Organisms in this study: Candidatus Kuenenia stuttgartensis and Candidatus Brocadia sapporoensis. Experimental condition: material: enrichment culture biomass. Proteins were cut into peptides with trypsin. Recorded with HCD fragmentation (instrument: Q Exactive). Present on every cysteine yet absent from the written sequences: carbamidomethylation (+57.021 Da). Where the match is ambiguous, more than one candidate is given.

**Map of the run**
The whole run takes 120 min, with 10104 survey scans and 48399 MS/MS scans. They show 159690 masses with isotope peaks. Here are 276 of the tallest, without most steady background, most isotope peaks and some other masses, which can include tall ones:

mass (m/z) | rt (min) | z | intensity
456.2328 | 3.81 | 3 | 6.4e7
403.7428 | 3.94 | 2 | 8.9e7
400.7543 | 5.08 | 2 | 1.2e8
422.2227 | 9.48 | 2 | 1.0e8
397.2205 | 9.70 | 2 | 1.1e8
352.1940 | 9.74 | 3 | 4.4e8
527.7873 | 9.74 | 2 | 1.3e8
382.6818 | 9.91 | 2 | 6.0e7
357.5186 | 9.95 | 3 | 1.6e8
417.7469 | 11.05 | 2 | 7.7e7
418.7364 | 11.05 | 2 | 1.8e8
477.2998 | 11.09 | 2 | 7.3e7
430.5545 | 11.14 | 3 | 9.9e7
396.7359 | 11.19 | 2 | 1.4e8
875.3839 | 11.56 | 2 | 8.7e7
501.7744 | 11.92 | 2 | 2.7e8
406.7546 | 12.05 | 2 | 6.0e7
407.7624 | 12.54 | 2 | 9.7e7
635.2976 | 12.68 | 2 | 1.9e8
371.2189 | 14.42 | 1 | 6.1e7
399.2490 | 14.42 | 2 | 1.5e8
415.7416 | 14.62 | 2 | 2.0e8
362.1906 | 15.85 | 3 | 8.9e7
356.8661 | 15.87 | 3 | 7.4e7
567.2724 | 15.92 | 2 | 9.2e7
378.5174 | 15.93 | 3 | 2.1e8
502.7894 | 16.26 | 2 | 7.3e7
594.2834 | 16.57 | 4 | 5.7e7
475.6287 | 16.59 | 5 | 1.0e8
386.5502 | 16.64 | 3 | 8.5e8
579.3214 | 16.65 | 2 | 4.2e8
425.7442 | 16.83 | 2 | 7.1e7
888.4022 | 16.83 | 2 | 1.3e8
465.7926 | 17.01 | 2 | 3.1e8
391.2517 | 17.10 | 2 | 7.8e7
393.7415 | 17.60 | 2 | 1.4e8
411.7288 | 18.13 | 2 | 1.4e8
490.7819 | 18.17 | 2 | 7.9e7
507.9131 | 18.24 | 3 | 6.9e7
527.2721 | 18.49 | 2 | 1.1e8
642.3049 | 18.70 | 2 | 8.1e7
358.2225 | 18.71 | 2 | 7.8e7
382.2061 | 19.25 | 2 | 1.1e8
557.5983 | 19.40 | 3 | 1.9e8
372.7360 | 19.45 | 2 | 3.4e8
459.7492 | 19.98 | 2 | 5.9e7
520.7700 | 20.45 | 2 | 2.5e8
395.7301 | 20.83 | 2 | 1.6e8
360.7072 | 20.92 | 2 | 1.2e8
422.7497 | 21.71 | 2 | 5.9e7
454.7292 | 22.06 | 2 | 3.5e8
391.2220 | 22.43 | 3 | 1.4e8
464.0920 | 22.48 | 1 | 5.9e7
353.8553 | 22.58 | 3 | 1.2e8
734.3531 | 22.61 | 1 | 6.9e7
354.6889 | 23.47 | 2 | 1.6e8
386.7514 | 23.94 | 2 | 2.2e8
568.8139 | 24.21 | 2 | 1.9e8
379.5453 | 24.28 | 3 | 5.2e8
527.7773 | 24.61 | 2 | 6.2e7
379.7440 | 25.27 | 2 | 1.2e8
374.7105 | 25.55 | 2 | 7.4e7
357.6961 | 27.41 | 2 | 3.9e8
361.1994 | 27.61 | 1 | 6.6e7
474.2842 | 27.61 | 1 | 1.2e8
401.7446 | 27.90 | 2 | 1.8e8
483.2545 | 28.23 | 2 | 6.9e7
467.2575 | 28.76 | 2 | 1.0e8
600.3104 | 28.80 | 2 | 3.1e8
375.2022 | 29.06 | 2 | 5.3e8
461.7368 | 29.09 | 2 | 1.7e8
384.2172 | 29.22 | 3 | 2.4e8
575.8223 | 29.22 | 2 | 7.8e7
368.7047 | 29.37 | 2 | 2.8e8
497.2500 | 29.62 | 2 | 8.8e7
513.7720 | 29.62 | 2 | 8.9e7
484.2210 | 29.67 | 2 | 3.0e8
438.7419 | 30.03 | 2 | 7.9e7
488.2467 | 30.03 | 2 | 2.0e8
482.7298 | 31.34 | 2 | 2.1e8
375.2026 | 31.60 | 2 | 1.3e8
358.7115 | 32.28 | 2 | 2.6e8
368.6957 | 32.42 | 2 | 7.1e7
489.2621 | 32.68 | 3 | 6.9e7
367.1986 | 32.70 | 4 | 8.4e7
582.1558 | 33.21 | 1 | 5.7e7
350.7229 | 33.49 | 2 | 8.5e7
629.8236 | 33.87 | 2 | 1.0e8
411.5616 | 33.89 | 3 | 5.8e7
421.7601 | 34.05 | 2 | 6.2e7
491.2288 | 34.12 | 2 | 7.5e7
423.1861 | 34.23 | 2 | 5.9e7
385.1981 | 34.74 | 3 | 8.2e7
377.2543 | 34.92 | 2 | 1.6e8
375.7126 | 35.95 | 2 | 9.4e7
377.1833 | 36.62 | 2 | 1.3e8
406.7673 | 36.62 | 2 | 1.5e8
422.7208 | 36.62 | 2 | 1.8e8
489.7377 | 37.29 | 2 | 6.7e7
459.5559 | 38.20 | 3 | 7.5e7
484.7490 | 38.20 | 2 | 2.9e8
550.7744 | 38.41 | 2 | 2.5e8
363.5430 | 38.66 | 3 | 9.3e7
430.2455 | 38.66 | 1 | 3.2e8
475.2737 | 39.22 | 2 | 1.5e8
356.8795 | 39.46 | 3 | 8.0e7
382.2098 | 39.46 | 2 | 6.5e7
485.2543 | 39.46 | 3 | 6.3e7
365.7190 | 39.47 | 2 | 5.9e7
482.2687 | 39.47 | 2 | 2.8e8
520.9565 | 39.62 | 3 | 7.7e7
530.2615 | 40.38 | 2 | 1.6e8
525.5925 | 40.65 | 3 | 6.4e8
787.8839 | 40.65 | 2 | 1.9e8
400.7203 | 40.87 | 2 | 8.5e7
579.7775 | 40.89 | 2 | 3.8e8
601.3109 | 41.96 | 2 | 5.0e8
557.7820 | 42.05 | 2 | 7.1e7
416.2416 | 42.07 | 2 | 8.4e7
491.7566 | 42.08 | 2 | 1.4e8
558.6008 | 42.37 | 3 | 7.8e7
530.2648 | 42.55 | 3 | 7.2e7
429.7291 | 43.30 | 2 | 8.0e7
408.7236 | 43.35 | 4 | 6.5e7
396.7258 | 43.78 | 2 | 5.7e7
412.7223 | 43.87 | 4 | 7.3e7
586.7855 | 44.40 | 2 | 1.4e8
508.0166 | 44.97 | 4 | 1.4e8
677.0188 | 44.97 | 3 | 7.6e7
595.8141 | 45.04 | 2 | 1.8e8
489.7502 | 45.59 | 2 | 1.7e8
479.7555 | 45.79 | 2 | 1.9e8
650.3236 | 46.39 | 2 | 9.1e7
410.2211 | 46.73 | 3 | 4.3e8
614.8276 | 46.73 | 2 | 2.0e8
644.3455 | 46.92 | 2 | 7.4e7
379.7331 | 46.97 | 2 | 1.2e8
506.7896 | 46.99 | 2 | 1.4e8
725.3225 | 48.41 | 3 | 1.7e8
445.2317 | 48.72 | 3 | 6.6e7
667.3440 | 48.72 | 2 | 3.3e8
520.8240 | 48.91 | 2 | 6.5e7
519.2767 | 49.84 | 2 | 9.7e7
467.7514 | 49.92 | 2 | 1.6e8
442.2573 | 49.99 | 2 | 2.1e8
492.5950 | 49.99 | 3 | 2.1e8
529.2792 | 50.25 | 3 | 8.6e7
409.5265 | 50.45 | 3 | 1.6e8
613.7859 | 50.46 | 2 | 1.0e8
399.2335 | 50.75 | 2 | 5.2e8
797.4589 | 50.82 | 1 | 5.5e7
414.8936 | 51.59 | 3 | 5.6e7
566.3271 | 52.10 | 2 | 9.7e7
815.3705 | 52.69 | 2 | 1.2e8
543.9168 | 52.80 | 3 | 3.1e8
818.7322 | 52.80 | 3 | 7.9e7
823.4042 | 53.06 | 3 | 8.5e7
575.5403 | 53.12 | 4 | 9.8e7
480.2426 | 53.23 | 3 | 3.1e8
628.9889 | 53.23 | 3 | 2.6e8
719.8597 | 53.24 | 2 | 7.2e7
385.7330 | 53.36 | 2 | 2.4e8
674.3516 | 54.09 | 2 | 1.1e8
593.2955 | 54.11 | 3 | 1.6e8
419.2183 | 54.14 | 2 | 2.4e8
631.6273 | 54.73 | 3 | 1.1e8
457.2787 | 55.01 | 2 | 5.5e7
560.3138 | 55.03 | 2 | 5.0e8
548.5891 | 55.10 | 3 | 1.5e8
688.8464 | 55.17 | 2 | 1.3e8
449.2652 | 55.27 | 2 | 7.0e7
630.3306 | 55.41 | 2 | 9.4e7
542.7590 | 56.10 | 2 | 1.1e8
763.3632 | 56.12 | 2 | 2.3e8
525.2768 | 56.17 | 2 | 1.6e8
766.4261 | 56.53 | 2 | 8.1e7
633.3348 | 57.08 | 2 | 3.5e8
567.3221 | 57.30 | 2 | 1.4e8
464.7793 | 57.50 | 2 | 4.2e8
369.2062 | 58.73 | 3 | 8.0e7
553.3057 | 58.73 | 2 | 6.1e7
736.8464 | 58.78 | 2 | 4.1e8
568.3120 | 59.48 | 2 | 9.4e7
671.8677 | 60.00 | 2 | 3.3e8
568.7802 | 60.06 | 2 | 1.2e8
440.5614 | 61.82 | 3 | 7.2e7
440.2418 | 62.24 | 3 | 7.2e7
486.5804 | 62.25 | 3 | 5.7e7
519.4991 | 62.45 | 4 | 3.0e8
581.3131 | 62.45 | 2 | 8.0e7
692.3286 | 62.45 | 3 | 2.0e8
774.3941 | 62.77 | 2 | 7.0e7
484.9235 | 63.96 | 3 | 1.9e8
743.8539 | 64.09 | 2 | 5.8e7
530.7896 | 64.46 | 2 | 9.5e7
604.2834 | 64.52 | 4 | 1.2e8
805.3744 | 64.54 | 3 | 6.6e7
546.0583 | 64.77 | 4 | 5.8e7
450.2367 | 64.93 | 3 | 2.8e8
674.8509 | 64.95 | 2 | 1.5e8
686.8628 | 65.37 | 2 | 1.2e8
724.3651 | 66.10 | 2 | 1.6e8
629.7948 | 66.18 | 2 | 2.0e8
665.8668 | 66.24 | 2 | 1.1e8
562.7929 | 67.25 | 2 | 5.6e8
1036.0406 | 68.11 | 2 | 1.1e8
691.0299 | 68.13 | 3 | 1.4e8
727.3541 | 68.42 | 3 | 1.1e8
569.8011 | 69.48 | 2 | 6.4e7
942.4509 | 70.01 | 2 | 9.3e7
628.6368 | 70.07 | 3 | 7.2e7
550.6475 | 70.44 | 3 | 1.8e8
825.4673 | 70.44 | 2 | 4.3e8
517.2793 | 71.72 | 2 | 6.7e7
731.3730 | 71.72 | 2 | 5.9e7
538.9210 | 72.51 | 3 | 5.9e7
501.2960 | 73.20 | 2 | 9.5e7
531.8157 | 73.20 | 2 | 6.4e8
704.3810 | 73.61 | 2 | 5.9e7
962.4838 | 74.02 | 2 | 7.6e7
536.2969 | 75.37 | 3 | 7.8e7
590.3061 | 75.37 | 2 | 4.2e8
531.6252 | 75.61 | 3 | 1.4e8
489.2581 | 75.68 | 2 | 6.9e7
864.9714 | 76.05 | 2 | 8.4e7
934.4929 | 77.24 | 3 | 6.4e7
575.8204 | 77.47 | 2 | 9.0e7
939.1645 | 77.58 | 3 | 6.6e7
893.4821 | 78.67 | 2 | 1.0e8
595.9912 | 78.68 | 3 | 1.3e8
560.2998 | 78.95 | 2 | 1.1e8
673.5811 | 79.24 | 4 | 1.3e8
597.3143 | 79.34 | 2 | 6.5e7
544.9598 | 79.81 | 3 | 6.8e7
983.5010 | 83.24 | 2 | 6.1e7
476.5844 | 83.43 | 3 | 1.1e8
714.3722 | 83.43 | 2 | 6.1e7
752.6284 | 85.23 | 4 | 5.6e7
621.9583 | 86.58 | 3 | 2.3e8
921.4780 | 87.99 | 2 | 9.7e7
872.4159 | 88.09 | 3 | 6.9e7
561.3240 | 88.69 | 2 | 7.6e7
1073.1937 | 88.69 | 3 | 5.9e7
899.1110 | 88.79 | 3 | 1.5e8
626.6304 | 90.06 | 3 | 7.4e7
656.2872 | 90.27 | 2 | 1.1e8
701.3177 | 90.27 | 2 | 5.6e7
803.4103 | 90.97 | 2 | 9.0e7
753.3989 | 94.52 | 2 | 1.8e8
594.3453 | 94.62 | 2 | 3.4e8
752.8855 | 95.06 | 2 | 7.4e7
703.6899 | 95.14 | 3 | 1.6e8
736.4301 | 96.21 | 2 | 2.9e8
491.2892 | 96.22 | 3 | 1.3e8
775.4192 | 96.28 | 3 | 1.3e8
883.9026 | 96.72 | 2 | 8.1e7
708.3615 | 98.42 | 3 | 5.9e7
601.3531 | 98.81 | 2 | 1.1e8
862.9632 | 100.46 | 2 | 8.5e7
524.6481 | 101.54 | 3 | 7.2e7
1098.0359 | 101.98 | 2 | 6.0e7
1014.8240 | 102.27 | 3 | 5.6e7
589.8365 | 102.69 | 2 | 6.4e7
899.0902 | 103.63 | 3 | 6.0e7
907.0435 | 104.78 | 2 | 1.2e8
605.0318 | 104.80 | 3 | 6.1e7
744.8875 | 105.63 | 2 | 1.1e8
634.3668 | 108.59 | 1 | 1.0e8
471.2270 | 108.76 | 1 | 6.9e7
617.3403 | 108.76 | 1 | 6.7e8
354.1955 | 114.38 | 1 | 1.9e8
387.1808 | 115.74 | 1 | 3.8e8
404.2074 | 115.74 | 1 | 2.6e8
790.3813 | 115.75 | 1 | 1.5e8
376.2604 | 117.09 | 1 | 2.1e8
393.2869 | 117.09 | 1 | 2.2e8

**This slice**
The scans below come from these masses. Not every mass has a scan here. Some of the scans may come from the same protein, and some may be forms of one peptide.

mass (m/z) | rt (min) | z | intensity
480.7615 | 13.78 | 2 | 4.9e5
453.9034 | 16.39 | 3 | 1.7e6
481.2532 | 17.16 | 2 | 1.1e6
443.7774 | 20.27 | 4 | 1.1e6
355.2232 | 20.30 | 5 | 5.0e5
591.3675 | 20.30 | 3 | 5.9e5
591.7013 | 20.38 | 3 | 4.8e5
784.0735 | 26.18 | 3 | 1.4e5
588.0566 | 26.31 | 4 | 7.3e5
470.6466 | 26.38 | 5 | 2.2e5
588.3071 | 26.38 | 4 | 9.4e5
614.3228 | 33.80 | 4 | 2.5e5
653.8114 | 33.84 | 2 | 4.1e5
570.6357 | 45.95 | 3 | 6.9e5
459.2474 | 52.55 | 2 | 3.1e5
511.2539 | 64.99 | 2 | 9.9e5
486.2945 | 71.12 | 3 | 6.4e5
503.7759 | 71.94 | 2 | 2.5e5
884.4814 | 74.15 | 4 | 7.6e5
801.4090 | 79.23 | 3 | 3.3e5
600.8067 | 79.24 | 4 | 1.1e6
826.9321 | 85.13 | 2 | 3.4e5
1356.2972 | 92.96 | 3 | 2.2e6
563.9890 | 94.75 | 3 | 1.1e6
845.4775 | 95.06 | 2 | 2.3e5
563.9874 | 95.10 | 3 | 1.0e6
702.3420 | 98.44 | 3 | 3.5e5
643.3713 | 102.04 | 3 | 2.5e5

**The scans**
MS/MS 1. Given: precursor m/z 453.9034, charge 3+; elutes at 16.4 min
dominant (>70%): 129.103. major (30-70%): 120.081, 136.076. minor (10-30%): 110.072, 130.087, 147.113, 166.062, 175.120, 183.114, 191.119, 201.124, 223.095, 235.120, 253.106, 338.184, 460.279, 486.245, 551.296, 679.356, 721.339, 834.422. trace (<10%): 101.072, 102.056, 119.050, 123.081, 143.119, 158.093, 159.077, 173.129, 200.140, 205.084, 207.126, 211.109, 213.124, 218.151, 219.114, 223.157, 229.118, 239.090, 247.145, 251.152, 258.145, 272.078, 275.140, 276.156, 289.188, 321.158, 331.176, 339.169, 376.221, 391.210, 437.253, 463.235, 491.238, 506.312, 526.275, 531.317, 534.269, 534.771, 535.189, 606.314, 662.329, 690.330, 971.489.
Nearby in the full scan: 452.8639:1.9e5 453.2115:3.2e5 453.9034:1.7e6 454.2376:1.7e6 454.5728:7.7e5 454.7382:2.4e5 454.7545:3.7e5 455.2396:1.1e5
Assigned peaks: {"147.113": "y1", "218.151": "y2", "289.188": "y3", "376.221": "y4", "606.314": "y6", "721.339": "y7", "834.422": "y8", "971.489": "y9", "486.245": "y9 2+", "534.771": "y10 2+", "526.275": "b4", "129.103": "y1-H2O", "130.087": "y1-NH3", "200.140": "y2-H2O", "201.124": "y2-NH3", "275.140": "b2-NH3", "463.235": "PHLD internal", "102.056": "immonium E", "110.072": "immonium H", "136.076": "immonium Y"}
Matches:
1. YKPHLDTESAAK: 99%
From: Exported protein (KsCSTR_03850, Q1PXV0, Kuenenia stuttgartiensis)

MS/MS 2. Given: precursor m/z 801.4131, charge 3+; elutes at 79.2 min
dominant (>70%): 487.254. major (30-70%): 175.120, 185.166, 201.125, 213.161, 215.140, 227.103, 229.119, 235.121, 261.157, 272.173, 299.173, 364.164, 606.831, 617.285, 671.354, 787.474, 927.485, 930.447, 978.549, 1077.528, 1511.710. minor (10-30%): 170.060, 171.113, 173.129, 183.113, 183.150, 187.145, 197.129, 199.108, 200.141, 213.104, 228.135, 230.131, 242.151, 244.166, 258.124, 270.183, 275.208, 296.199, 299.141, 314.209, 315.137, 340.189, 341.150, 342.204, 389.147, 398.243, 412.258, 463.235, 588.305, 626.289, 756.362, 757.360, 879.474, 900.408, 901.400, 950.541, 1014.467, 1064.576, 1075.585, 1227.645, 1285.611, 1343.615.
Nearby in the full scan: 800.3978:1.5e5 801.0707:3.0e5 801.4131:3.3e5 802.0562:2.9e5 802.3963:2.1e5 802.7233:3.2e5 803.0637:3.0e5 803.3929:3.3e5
Assigned peaks: {"175.120": "y1", "930.447": "y8", "1077.528": "y9", "1285.611": "y11", "1511.710": "y13", "756.362": "y13 2+", "213.161": "b2", "314.209": "b3", "296.199": "b3-H2O", "185.166": "a2"}
Matches:
1. VITLNPNHPEAHFGMGSIYFR with an M+2 precursor: 85%
From: Exported protein (KsCSTR_03850, Q1PXV0, Kuenenia stuttgartiensis)

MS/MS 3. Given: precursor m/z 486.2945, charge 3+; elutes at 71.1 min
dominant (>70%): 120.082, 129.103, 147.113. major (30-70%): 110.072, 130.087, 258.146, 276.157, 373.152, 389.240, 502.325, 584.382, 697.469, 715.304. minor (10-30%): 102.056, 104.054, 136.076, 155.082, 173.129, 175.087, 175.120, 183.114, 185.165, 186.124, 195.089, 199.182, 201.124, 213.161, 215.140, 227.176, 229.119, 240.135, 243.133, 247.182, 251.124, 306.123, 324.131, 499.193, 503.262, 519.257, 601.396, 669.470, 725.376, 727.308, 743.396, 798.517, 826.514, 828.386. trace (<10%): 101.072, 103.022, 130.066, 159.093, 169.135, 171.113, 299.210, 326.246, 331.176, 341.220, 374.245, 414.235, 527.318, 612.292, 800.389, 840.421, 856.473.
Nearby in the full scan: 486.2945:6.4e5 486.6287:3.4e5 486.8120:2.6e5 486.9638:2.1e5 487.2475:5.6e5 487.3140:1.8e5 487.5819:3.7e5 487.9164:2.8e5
Assigned peaks: {"147.113": "y1", "276.157": "y2", "389.240": "y3", "502.325": "y4", "601.396": "y5", "171.113": "b2", "299.210": "b3", "527.318": "b5", "743.396": "b7", "856.473": "b8", "129.103": "y1-H2O", "130.087": "y1-NH3", "258.146": "y2-H2O", "130.066": "y2-NH3 2+", "326.246": "LVL internal", "414.235": "GKLD internal", "102.056": "immonium E"}
Matches:
1. LGKLDESLVLLEK: 99%
From: Exported protein (KsCSTR_03850, Q1PXV0, Kuenenia stuttgartiensis)

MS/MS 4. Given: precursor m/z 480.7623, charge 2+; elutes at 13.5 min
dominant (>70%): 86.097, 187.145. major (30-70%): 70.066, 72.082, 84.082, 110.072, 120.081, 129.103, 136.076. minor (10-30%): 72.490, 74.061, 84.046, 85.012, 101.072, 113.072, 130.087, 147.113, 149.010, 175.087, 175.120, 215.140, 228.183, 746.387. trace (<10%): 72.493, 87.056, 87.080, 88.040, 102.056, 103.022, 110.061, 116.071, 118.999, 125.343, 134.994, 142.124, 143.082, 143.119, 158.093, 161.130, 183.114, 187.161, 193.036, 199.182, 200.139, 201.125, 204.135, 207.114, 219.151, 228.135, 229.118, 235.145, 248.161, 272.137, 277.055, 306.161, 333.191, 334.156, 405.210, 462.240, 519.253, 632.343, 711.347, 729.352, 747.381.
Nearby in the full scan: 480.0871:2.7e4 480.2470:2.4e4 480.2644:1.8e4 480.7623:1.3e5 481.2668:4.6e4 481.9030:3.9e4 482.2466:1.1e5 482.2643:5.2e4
Assigned peaks: {"147.113": "y1", "204.135": "y2", "405.210": "y4", "519.253": "y5", "632.343": "y6", "746.387": "y7", "215.140": "b2", "129.103": "y1-H2O", "130.087": "y1-NH3", "729.352": "y7-NH3", "74.061": "a1", "187.145": "a2", "84.082": "immonium K-NH3", "86.097": "immonium L/I", "87.056": "immonium N"}
Matches:
1. TINLNSNGK: 99%
From: Uncharacterized protein (kuste2403, Q1Q6E5, Kuenenia stuttgartiensis)

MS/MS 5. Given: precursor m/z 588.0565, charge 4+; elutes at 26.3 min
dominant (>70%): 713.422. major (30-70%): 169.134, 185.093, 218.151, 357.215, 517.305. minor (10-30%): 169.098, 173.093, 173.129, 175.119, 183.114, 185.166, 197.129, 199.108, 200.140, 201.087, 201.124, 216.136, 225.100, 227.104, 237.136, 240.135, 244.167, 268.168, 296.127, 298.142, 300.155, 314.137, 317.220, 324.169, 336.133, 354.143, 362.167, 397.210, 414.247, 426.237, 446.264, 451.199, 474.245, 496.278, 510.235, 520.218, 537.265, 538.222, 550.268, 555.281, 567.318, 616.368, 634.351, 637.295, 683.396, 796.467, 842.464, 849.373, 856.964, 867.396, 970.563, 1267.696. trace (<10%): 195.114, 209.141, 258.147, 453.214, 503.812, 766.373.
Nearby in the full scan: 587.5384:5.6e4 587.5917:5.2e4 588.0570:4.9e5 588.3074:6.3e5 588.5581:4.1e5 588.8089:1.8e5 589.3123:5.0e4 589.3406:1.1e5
Assigned peaks: {"218.151": "y2", "317.220": "y3", "446.264": "y4", "517.305": "y5", "616.368": "y6", "713.422": "y7", "357.215": "y7 2+", "842.464": "y8", "970.563": "y9", "1267.696": "y12", "634.351": "y12 2+", "856.964": "y16 2+", "185.093": "b2", "314.137": "b3", "538.222": "b5", "637.295": "b6", "867.396": "b8", "200.140": "y2-H2O", "201.124": "y2-NH3", "296.127": "b3-H2O", "520.218": "b5-H2O", "849.373": "b8-H2O", "510.235": "a5", "169.098": "PA internal", "169.134": "PV-CO internal", "173.093": "AE-CO internal", "197.129": "PV internal", "199.108": "PE-CO internal", "201.087": "AE internal", "209.141": "HV-CO internal", "216.136": "SK internal", "225.100": "SH internal", "227.104": "PE internal", "237.136": "HV internal", "240.135": "EK-H2O internal", "258.147": "EK internal", "268.168": "PVA internal", "298.142": "PAE internal", "300.155": "VAE internal", "324.169": "SHV internal", "336.133": "ESH-H2O internal", "354.143": "ESH internal", "397.210": "EPVA internal", "426.237": "KPAE internal", "451.199": "PESH internal", "453.214": "ESHV internal", "496.278": "PVAEV internal", "550.268": "PESHV internal", "555.281": "PAEKE internal", "567.318": "PVAEVA internal"}
Matches:
1. SPESHVTESKPAEKEPVAEVAK: 99%
From: Exported protein (KsCSTR_03850, Q1PXV0, Kuenenia stuttgartiensis)

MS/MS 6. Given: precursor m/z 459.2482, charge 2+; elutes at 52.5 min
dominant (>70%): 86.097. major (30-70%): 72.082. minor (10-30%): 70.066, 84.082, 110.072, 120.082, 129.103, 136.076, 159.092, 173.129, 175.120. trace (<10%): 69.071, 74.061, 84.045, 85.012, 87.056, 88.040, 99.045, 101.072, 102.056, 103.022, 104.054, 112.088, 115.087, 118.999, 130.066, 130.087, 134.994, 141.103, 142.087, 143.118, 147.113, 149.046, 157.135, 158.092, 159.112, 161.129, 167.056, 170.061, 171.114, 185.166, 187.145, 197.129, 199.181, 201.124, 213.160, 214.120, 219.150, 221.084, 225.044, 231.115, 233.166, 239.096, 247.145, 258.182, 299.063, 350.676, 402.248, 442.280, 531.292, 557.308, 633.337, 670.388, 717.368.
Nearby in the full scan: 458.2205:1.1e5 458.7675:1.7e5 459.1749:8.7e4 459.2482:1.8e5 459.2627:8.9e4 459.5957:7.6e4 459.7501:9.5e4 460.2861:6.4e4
Assigned peaks: {"175.120": "y1", "402.248": "y4", "531.292": "y5", "717.368": "y6", "201.124": "b2", "158.092": "y1-NH3", "350.676": "y6-NH3 2+", "173.129": "a2", "84.045": "immonium E-H2O", "86.097": "immonium L/I", "102.056": "immonium E", "112.088": "immonium R-NH3", "159.092": "immonium W"}
Matches:
1. SLWEGGLR: 60%
From: GH29D-like beta-sandwich domain-containing protein (kuste4402, Q1Q578, Kuenenia stuttgartiensis), if the peptide is right

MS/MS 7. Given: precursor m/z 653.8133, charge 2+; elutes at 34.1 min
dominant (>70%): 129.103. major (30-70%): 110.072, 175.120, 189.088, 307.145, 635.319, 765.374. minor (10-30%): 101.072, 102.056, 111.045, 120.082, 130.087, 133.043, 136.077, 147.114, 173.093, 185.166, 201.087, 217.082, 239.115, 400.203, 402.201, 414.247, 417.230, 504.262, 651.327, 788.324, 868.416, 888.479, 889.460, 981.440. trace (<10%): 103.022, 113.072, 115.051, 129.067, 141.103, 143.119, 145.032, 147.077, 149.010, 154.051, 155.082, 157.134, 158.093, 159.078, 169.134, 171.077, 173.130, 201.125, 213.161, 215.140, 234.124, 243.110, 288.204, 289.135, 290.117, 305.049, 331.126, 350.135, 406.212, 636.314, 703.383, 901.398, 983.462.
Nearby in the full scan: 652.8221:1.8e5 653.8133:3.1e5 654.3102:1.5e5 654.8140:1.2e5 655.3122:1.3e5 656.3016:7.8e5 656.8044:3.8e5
Assigned peaks: {"147.114": "y1", "307.145": "y2", "406.212": "y3", "868.416": "y7", "201.087": "b2", "788.324": "b7", "901.398": "b8", "129.103": "y1-H2O", "130.087": "y1-NH3", "289.135": "y2-H2O", "290.117": "y2-NH3", "173.093": "a2", "350.135": "SFD internal", "102.056": "immonium E", "110.072": "immonium H", "120.082": "immonium F", "133.043": "immonium C(cam)"}
Matches:
1. AETHSFDIVCK: 99%
From: Nucleotide-binding protein KsCSTR_01580 (KsCSTR_01580, Q1PUY9, Kuenenia stuttgartiensis)

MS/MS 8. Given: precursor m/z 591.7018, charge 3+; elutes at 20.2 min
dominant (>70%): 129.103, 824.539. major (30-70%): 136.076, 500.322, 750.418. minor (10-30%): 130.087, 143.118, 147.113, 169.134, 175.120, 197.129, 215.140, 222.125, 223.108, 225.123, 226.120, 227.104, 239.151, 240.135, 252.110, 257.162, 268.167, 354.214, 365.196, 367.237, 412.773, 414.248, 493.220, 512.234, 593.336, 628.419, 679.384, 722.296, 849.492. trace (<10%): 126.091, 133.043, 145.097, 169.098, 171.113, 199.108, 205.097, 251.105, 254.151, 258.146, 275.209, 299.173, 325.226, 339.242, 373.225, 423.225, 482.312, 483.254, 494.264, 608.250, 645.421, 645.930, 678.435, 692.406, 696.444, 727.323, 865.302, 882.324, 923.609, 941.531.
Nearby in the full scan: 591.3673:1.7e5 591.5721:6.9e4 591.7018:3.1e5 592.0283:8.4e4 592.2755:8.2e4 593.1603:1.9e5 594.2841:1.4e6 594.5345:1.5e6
Assigned peaks: {"147.113": "y1", "275.209": "y2", "500.322": "y4", "628.419": "y5", "824.539": "y7", "412.773": "y7 2+", "923.609": "y8", "645.421": "y12 2+", "257.162": "b2", "354.214": "b3", "483.254": "b4", "679.384": "b6", "750.418": "b7", "849.492": "b8", "129.103": "y1-H2O", "130.087": "y1-NH3", "482.312": "y4-H2O", "239.151": "b2-H2O", "240.135": "b2-NH3", "169.098": "b3-NH3 2+", "268.167": "PVA internal", "325.226": "PVK internal", "367.237": "PVAV internal", "423.225": "PEPV internal", "494.264": "PEPVA internal", "593.336": "PEPVAV internal", "678.435": "PVKPQK internal"}
Matches:
1. KQPEPVAVVPVKPQKK with an M+1 precursor: 99%
From: Exported protein (KsCSTR_03850, Q1PXV0, Kuenenia stuttgartiensis)

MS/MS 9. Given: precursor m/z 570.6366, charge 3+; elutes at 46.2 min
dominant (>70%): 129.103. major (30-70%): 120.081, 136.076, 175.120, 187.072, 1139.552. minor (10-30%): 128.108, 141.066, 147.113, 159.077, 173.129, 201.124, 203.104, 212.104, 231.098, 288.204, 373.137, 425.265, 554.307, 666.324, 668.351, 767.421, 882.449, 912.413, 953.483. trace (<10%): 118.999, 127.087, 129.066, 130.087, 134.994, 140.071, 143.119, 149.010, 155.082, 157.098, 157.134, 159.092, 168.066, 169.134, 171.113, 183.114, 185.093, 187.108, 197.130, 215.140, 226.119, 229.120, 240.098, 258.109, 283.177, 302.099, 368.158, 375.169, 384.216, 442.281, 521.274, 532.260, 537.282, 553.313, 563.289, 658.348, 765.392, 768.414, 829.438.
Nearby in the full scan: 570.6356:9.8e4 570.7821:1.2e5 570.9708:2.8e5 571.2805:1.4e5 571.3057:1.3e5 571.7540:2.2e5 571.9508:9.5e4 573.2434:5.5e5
Assigned peaks: {"175.120": "y1", "537.282": "y4", "666.324": "y5", "765.392": "y6", "1139.552": "y9", "201.124": "b2", "183.114": "b2-H2O", "173.129": "a2", "375.169": "PNY internal", "136.076": "immonium Y"}
Matches:
1. VTEIKPNYVEAYQR: 90%
From: Exported protein (KsCSTR_03850, Q1PXV0, Kuenenia stuttgartiensis)

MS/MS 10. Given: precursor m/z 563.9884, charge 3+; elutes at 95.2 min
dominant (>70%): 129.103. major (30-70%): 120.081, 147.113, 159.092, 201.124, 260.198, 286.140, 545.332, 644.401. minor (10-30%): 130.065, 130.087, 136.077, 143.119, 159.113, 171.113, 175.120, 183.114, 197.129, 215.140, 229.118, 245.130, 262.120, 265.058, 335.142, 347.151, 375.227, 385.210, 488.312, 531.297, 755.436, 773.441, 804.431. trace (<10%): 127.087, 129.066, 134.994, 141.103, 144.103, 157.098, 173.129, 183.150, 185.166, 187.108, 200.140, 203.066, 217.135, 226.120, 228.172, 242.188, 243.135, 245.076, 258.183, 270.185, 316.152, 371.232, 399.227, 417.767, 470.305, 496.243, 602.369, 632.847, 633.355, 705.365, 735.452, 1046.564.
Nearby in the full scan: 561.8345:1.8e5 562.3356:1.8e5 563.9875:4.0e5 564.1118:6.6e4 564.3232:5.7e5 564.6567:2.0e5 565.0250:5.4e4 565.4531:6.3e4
Assigned peaks: {"147.113": "y1", "260.198": "y2", "375.227": "y3", "488.312": "y4", "545.332": "y5", "644.401": "y6", "773.441": "y7", "228.172": "b2", "602.369": "b5", "804.431": "b7", "1046.564": "b9", "129.103": "y1-H2O", "130.087": "y1-NH3", "242.188": "y2-H2O", "470.305": "y4-H2O", "755.436": "y7-H2O", "270.185": "VGL internal", "286.140": "EVG internal", "316.152": "ISD internal", "385.210": "VGLD internal", "399.227": "LEVG internal", "120.081": "immonium F"}
Matches:
1. VKFNISDLEVGLDLK: 99%
From: Uncharacterized protein (kuste2403, Q1Q6E5, Kuenenia stuttgartiensis)

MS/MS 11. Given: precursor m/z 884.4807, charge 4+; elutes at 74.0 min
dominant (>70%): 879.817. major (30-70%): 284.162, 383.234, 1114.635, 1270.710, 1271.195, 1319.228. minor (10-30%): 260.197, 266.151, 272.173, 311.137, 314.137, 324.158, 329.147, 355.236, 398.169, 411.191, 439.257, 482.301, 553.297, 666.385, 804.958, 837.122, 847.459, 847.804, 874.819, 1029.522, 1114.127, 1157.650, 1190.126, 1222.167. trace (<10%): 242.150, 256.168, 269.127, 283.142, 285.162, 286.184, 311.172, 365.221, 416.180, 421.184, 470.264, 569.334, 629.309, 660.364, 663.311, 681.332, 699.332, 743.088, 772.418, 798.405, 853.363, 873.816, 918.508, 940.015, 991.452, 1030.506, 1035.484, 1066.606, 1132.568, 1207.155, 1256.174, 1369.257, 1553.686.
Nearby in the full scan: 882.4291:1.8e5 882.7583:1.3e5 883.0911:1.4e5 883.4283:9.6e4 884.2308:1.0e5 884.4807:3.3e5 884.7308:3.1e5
Assigned peaks: {"260.197": "y2", "804.958": "y14 2+", "1114.127": "y20 2+", "743.088": "y20 3+", "1157.650": "y21 2+", "1222.167": "y22 2+", "847.459": "y23 3+", "1319.228": "y24 2+", "879.817": "y24 3+", "329.147": "b3", "416.180": "b4", "699.332": "b7", "798.405": "b8", "311.137": "b3-H2O", "398.169": "b4-H2O", "266.151": "PSV-H2O internal", "284.162": "PSV internal", "314.137": "PES internal", "324.158": "PPE internal", "411.191": "PPES internal", "482.301": "PSVVV internal", "1114.635": "y20 2+ M+1"}
Matches:
1. EAQSPSVVVPPESPPVVPETRPLRPESPSVELK with an M+1 precursor: 90%
From: Exported protein (KsCSTR_03850, Q1PXV0, Kuenenia stuttgartiensis)

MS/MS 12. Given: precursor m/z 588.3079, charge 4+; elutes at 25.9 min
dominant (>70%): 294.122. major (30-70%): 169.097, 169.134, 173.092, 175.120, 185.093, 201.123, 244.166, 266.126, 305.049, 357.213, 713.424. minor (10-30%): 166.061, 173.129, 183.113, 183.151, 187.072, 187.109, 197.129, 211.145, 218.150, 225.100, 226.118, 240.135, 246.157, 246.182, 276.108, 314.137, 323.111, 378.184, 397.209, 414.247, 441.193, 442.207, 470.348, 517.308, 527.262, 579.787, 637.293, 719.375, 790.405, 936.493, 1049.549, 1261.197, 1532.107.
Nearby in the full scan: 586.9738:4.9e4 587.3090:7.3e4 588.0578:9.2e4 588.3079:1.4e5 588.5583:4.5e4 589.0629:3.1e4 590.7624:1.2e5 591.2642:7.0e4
Assigned peaks: {"218.150": "y2", "517.308": "y5", "713.424": "y7", "357.213": "y7 2+", "185.093": "b2", "314.137": "b3", "637.293": "b6", "201.123": "y2-NH3", "397.209": "EPVA internal"}
Matches:
1. SPESHVTESKPAEKEPVAEVAK with an M+1 precursor: 90%
From: Exported protein (KsCSTR_03850, Q1PXV0, Kuenenia stuttgartiensis)

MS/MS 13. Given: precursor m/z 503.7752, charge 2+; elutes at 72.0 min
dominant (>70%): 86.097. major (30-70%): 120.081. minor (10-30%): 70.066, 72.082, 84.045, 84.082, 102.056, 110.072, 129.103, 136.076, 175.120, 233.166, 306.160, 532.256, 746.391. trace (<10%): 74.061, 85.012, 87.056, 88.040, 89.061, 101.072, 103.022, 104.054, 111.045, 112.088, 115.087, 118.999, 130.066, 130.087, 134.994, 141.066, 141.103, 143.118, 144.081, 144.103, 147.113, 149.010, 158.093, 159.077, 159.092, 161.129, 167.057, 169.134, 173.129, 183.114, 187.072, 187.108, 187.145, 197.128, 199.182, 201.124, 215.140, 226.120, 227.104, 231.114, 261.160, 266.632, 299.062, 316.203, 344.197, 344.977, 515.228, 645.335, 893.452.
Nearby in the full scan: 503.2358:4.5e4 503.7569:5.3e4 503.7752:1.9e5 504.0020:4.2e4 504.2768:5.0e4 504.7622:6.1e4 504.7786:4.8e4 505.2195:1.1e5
Assigned peaks: {"175.120": "y1", "306.160": "y2", "532.256": "y4", "266.632": "y4 2+", "645.335": "y5", "746.391": "y6", "893.452": "y7", "261.160": "b2", "158.093": "y1-NH3", "515.228": "y4-NH3", "344.197": "b3-H2O", "233.166": "a2", "187.145": "TL-CO internal", "197.128": "TL-H2O internal", "215.140": "TL internal", "227.104": "PE internal", "70.066": "immonium P", "74.061": "immonium T", "84.045": "immonium E-H2O", "86.097": "immonium L/I", "102.056": "immonium E", "104.054": "immonium M", "112.088": "immonium R-NH3", "120.081": "immonium F"}
Matches:
1. LFTLPEMR: 99%
From: GH29D-like beta-sandwich domain-containing protein (kuste4402, Q1Q578, Kuenenia stuttgartiensis)

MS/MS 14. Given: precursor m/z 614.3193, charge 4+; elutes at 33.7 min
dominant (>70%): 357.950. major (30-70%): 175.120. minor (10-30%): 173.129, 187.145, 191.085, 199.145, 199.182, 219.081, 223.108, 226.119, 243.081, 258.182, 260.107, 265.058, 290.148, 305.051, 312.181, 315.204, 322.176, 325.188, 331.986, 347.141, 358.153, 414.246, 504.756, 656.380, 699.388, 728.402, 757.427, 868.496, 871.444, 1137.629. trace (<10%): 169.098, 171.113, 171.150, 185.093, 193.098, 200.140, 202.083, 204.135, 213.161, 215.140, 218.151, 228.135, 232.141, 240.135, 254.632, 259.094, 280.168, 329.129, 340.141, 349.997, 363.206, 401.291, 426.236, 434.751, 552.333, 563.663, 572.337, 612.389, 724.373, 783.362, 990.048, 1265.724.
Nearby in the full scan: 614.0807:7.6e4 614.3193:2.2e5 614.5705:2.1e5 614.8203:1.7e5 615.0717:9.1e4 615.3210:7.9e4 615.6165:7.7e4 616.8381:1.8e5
Assigned peaks: {"218.151": "y2", "315.204": "y3", "572.337": "y5", "868.496": "y8", "434.751": "y8 2+", "1137.629": "y11", "1265.724": "y12", "563.663": "y16 3+", "260.107": "b2", "347.141": "b3", "200.140": "y2-H2O", "426.236": "y4-H2O", "243.081": "b2-NH3", "329.129": "b3-H2O"}
Matches:
1. MQSMSGGSPQVVKPTAPAQKEPAK: 90%
From: Exported protein (KsCSTR_03850, Q1PXV0, Kuenenia stuttgartiensis)

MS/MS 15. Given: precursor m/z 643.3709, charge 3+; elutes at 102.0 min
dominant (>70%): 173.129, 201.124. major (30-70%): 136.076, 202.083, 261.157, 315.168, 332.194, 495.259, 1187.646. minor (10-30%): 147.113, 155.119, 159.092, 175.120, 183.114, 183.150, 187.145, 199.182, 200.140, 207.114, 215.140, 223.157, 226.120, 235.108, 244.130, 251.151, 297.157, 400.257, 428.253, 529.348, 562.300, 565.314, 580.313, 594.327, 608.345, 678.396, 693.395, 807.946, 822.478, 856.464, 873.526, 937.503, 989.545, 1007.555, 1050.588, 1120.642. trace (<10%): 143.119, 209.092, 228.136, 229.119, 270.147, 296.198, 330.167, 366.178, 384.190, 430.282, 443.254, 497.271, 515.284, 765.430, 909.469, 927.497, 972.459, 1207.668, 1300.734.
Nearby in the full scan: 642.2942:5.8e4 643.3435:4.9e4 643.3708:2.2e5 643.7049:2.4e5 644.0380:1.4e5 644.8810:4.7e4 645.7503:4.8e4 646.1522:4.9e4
Assigned peaks: {"147.113": "y1", "261.157": "y2", "332.194": "y3", "495.259": "y4", "608.345": "y5", "822.478": "y7", "937.503": "y8", "1050.588": "y9", "1187.646": "y10", "594.327": "y10 2+", "1300.734": "y11", "807.946": "y14 2+", "201.124": "b2", "515.284": "b5", "1207.668": "b11", "244.130": "y2-NH3", "315.168": "y3-NH3", "183.114": "b2-H2O", "296.198": "b3-H2O", "497.271": "b5-H2O", "173.129": "a2", "187.145": "TL-CO internal", "200.140": "NL-CO internal", "202.083": "SN internal", "207.114": "YA-CO internal", "215.140": "TL internal", "223.157": "IH-CO internal", "228.136": "NL internal", "229.119": "LD internal", "235.108": "YA internal", "251.151": "IH internal", "330.167": "LDT internal", "366.178": "HLD internal", "428.253": "ISNL internal", "443.254": "LDTL internal", "136.076": "immonium Y"}
Matches:
1. LSISNLIHLDTLLYANK: 99%
From: Uncharacterized protein (kuste2403, Q1Q6E5, Kuenenia stuttgartiensis)

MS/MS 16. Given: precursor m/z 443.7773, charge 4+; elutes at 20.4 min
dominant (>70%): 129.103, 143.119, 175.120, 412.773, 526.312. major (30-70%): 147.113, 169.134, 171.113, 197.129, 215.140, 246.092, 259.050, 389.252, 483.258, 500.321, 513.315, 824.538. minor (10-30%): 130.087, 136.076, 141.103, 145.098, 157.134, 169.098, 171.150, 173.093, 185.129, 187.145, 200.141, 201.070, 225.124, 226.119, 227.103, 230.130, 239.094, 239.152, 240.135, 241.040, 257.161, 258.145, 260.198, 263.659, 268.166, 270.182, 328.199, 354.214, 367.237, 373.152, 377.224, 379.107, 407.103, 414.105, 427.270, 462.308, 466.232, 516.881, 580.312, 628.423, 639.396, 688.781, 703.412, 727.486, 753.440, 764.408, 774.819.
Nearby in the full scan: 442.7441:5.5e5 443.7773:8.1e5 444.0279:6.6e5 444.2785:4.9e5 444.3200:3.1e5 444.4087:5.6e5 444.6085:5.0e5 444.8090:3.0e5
Assigned peaks: {"147.113": "y1", "500.321": "y4", "628.423": "y5", "727.486": "y6", "824.538": "y7", "412.773": "y7 2+", "462.308": "y8 2+", "257.161": "b2", "354.214": "b3", "483.258": "b4", "580.312": "b5", "129.103": "y1-H2O", "130.087": "y1-NH3", "239.152": "b2-H2O", "240.135": "b2-NH3", "169.098": "b3-NH3 2+", "466.232": "b4-NH3", "268.166": "PVA internal", "270.182": "VAV internal", "367.237": "PVAV internal"}
Matches:
1. KQPEPVAVVPVKPQKK: 99%
From: Exported protein (KsCSTR_03850, Q1PXV0, Kuenenia stuttgartiensis)

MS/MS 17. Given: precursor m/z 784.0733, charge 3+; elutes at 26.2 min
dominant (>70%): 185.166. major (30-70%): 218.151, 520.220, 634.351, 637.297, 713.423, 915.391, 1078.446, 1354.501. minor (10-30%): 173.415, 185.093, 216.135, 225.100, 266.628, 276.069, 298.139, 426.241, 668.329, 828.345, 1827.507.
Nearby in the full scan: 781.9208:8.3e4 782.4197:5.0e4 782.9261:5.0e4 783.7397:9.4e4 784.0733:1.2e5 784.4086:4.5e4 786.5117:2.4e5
Assigned peaks: {"218.151": "y2", "713.423": "y7", "634.351": "y12 2+", "185.093": "b2", "637.297": "b6", "520.220": "b5-H2O", "298.139": "PAE internal"}
Matches:
1. SPESHVTESKPAEKEPVAEVAK with an M+1 precursor: 60%
From: Exported protein (KsCSTR_03850, Q1PXV0, Kuenenia stuttgartiensis), if the peptide is right

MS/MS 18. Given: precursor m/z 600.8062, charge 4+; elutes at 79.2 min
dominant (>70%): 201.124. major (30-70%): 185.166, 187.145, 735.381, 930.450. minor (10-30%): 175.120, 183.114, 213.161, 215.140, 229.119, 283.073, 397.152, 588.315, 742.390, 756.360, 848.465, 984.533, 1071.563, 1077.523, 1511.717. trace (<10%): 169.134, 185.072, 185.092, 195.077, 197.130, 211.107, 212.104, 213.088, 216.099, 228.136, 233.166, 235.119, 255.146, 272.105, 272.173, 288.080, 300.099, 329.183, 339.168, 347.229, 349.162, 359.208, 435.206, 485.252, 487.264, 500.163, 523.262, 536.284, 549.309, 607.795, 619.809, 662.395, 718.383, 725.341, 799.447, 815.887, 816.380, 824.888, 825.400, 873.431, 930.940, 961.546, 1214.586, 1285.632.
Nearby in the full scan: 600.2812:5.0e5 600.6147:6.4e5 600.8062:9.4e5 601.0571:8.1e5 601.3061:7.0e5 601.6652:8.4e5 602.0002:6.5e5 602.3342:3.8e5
Assigned peaks: {"175.120": "y1", "485.252": "y3", "742.390": "y6", "873.431": "y7", "930.450": "y8", "1077.523": "y9", "1214.586": "y10", "607.795": "y10 2+", "1511.717": "y13", "756.360": "y13 2+", "824.888": "y14 2+", "213.161": "b2", "815.887": "y14-H2O 2+", "816.380": "y14-NH3 2+", "185.166": "a2", "329.183": "TLN internal", "349.162": "PNH internal"}
Matches:
1. VITLNPNHPEAHFGMGSIYFR: 99%
From: Exported protein (KsCSTR_03850, Q1PXV0, Kuenenia stuttgartiensis)

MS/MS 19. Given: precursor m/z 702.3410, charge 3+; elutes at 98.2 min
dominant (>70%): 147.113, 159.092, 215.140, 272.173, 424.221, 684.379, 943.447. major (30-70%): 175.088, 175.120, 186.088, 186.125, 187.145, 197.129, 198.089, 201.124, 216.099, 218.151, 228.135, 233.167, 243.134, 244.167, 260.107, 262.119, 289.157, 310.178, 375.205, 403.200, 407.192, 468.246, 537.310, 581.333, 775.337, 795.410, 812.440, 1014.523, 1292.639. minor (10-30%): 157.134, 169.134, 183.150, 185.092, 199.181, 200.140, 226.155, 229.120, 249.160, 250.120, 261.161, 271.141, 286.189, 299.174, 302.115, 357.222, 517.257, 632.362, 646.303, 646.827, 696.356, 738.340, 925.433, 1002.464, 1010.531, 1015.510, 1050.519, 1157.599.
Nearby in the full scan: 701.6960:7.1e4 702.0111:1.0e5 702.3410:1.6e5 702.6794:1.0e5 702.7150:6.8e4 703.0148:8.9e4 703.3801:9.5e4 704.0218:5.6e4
Assigned peaks: {"147.113": "y1", "310.178": "y2", "424.221": "y3", "537.310": "y4", "684.379": "y5", "812.440": "y6", "1014.523": "y8", "243.134": "b2", "943.447": "b8", "407.192": "y3-NH3", "795.410": "y6-NH3", "468.246": "b4-H2O", "581.333": "b5-H2O", "696.356": "b6-H2O", "925.433": "b8-H2O", "215.140": "a2", "375.205": "FIN internal"}
Matches:
1. ELKDLDNDFAMQFINYK with an M+1 precursor: 99%
From: Nucleotide-binding protein KsCSTR_01580 (KsCSTR_01580, Q1PUY9, Kuenenia stuttgartiensis)

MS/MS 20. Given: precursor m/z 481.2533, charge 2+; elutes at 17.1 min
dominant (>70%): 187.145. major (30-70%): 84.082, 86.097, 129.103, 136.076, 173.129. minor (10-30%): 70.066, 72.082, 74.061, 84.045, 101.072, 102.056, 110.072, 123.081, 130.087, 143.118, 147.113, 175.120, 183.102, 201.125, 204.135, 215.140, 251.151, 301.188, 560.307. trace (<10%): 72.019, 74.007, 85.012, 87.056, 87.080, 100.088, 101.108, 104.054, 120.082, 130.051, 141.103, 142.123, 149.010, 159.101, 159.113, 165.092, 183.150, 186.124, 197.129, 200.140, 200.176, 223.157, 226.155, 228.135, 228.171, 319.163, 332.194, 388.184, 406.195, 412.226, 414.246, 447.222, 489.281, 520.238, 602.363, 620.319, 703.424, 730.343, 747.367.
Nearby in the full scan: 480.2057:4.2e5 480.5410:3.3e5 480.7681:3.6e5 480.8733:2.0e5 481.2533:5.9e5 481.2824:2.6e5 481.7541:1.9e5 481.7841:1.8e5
Relative to scan 4, the neutral mass is about 0.98 Da heavier. Shared peaks include scan 4's b2, y1 and y2. Moved by the same mass: scan 4's y4 to 406.195, y5 to 520.238, y7 to 747.367.
Assigned peaks: {"147.113": "y1", "204.135": "y2", "319.163": "y3", "406.195": "y4", "520.238": "y5", "747.367": "y7", "215.140": "b2", "129.103": "y1-H2O", "130.087": "y1-NH3", "186.124": "y2-H2O", "388.184": "y4-H2O", "730.343": "y7-NH3", "197.129": "b2-H2O", "74.061": "a1", "187.145": "a2", "301.188": "a3", "84.082": "immonium K-NH3", "86.097": "immonium L/I", "87.056": "immonium N", "101.108": "immonium K"}
Matches:
1. TINLNSN[+0.9840]GK: 99%
From: Uncharacterized protein (kuste2403, Q1Q6E5, Kuenenia stuttgartiensis)

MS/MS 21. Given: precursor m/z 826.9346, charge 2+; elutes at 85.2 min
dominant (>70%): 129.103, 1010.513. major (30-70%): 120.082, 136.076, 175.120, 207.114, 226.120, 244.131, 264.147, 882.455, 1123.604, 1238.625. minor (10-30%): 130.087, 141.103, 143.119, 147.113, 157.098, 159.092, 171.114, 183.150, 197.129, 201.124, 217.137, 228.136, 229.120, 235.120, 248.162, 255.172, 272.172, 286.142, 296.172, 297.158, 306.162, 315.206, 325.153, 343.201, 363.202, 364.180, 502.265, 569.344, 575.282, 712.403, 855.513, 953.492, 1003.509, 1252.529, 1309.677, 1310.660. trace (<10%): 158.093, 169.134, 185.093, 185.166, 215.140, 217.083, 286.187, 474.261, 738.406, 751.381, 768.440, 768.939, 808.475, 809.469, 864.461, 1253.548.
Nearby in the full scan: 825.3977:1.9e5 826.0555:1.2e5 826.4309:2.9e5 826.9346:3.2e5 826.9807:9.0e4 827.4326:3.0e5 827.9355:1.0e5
Assigned peaks: no ion series assigned
Matches: unidentified

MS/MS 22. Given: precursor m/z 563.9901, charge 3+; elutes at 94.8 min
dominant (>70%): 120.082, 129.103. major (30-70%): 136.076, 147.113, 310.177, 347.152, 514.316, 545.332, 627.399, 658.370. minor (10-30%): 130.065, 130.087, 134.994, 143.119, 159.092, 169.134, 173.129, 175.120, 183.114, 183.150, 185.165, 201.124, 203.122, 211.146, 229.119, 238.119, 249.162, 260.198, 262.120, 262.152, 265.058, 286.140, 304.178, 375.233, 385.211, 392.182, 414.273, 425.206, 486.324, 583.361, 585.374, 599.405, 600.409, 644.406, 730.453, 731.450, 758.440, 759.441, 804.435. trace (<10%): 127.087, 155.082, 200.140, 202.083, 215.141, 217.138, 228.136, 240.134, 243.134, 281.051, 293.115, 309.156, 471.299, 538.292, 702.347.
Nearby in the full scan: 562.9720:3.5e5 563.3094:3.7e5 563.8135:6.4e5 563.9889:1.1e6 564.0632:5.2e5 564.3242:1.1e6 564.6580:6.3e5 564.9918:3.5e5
Same precursor as scan 10 and at about the same time. The peaks in common include scan 10's b7, y1, y2, y5 and y6.
Assigned peaks: {"147.113": "y1", "260.198": "y2", "545.332": "y5", "644.406": "y6", "804.435": "b7", "658.370": "b12 2+", "129.103": "y1-H2O", "130.087": "y1-NH3", "211.146": "b2-NH3", "286.140": "EVG internal", "385.211": "VGLD internal", "120.082": "immonium F"}
Matches:
1. VKFNISDLEVGLDLK: 99%
From: Uncharacterized protein (kuste2403, Q1Q6E5, Kuenenia stuttgartiensis)
Another precursor seems to contribute: RFPLLMVEYIDYK (3+, m/z 562.97): b2 304.178, y2 310.177, y3 425.206, b4 514.316, y4 538.292, b5 627.399, b6 758.440

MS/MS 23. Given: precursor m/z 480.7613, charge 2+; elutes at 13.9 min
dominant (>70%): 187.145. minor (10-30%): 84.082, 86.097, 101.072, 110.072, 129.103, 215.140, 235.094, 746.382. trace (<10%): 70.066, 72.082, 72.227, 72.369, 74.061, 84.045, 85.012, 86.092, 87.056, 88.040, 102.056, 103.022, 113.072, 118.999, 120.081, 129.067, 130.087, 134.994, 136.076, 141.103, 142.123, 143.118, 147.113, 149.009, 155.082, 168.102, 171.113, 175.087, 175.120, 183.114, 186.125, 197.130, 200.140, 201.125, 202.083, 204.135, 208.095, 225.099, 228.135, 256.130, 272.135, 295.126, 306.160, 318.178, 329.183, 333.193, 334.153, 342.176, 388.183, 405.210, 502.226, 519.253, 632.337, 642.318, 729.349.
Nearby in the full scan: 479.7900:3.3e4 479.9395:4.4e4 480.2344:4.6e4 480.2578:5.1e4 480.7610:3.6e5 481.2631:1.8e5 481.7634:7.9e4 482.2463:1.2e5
The same precursor as scan 4 and at about the same time. Shared peaks include that scan's b2, y1, y2, y4, y5, y6 and y7.
Assigned peaks: {"147.113": "y1", "204.135": "y2", "318.178": "y3", "405.210": "y4", "519.253": "y5", "632.337": "y6", "746.382": "y7", "215.140": "b2", "329.183": "b3", "129.103": "y1-H2O", "130.087": "y1-NH3", "186.125": "y2-H2O", "388.183": "y4-NH3", "502.226": "y5-NH3", "729.349": "y7-NH3", "197.130": "b2-H2O", "74.061": "a1", "187.145": "a2", "200.140": "IN-CO internal", "202.083": "NS internal", "228.135": "IN internal", "342.176": "NLN internal", "84.082": "immonium K-NH3", "86.097": "immonium L/I", "87.056": "immonium N"}
Matches:
1. TINLNSNGK: 99%
From: Uncharacterized protein (kuste2403, Q1Q6E5, Kuenenia stuttgartiensis)

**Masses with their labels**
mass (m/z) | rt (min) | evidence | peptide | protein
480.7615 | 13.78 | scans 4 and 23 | TINLNSNGK | Uncharacterized protein (Q1Q6E5)
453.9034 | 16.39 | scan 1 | YKPHLDTESAAK | Exported protein (Q1PXV0)
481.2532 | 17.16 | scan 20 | TINLNSN[+0.9840]GK | Uncharacterized protein (Q1Q6E5)
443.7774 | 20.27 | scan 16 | KQPEPVAVVPVKPQKK | Exported protein (Q1PXV0)
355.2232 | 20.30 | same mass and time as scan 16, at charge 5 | KQPEPVAVVPVKPQKK | Exported protein (Q1PXV0)
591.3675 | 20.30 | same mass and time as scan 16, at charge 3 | KQPEPVAVVPVKPQKK | Exported protein (Q1PXV0)
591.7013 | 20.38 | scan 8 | KQPEPVAVVPVKPQKK with an M+1 precursor | Exported protein (Q1PXV0)
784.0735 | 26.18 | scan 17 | SPESHVTESKPAEKEPVAEVAK with an M+1 precursor (uncertain) | Exported protein (Q1PXV0), if the peptide is right
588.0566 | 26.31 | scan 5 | SPESHVTESKPAEKEPVAEVAK | Exported protein (Q1PXV0)
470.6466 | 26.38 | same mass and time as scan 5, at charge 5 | SPESHVTESKPAEKEPVAEVAK | Exported protein (Q1PXV0)
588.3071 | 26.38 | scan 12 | SPESHVTESKPAEKEPVAEVAK with an M+1 precursor | Exported protein (Q1PXV0)
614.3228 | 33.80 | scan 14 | MQSMSGGSPQVVKPTAPAQKEPAK | Exported protein (Q1PXV0)
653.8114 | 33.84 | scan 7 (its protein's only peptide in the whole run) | AETHSFDIVCK | Nucleotide-binding protein KsCSTR_01580 (Q1PUY9) (rests on one peptide)
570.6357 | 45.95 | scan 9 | VTEIKPNYVEAYQR | Exported protein (Q1PXV0)
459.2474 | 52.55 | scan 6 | SLWEGGLR (uncertain) | GH29D-like beta-sandwich domain-containing protein (Q1Q578), if the peptide is right
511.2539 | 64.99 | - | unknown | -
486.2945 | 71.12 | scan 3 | LGKLDESLVLLEK | Exported protein (Q1PXV0)
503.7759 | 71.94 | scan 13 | LFTLPEMR | GH29D-like beta-sandwich domain-containing protein (Q1Q578)
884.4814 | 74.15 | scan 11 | EAQSPSVVVPPESPPVVPETRPLRPESPSVELK with an M+1 precursor | Exported protein (Q1PXV0)
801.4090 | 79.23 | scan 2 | VITLNPNHPEAHFGMGSIYFR with an M+2 precursor | Exported protein (Q1PXV0)
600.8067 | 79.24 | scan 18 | VITLNPNHPEAHFGMGSIYFR | Exported protein (Q1PXV0)
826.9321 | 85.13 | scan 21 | unknown | -
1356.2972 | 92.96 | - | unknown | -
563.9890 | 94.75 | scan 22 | VKFNISDLEVGLDLK | Uncharacterized protein (Q1Q6E5)
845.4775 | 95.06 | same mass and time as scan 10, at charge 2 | VKFNISDLEVGLDLK | Uncharacterized protein (Q1Q6E5)
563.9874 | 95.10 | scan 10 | VKFNISDLEVGLDLK | Uncharacterized protein (Q1Q6E5)
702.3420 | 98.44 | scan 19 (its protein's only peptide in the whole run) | ELKDLDNDFAMQFINYK with an M+1 precursor | Nucleotide-binding protein KsCSTR_01580 (Q1PUY9) (rests on one peptide)
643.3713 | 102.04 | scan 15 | LSISNLIHLDTLLYANK | Uncharacterized protein (Q1Q6E5)

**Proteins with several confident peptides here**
- Scans 1, 2, 3, 5, 8, 9, 11, 12, 14, 16 and 18: 8 peptides of Exported protein (KsCSTR_03850, Q1PXV0, Kuenenia stuttgartiensis). These scans cover residues 43-76, 90-103, 132-155, 192-213 and 218-278 of its 360 residues. Scan 17 may belong here too.
- Scans 4, 10, 15, 20, 22 and 23: 3 peptides of Uncharacterized protein (kuste2403, Q1Q6E5, Kuenenia stuttgartiensis). These scans cover residues 93-109, 281-289 and 329-343 of its 406 residues.
- Scans 7 and 19: 2 peptides of Nucleotide-binding protein KsCSTR_01580 (KsCSTR_01580, Q1PUY9, Kuenenia stuttgartiensis). These scans cover residues 2-12 and 148-164 of its 164 residues.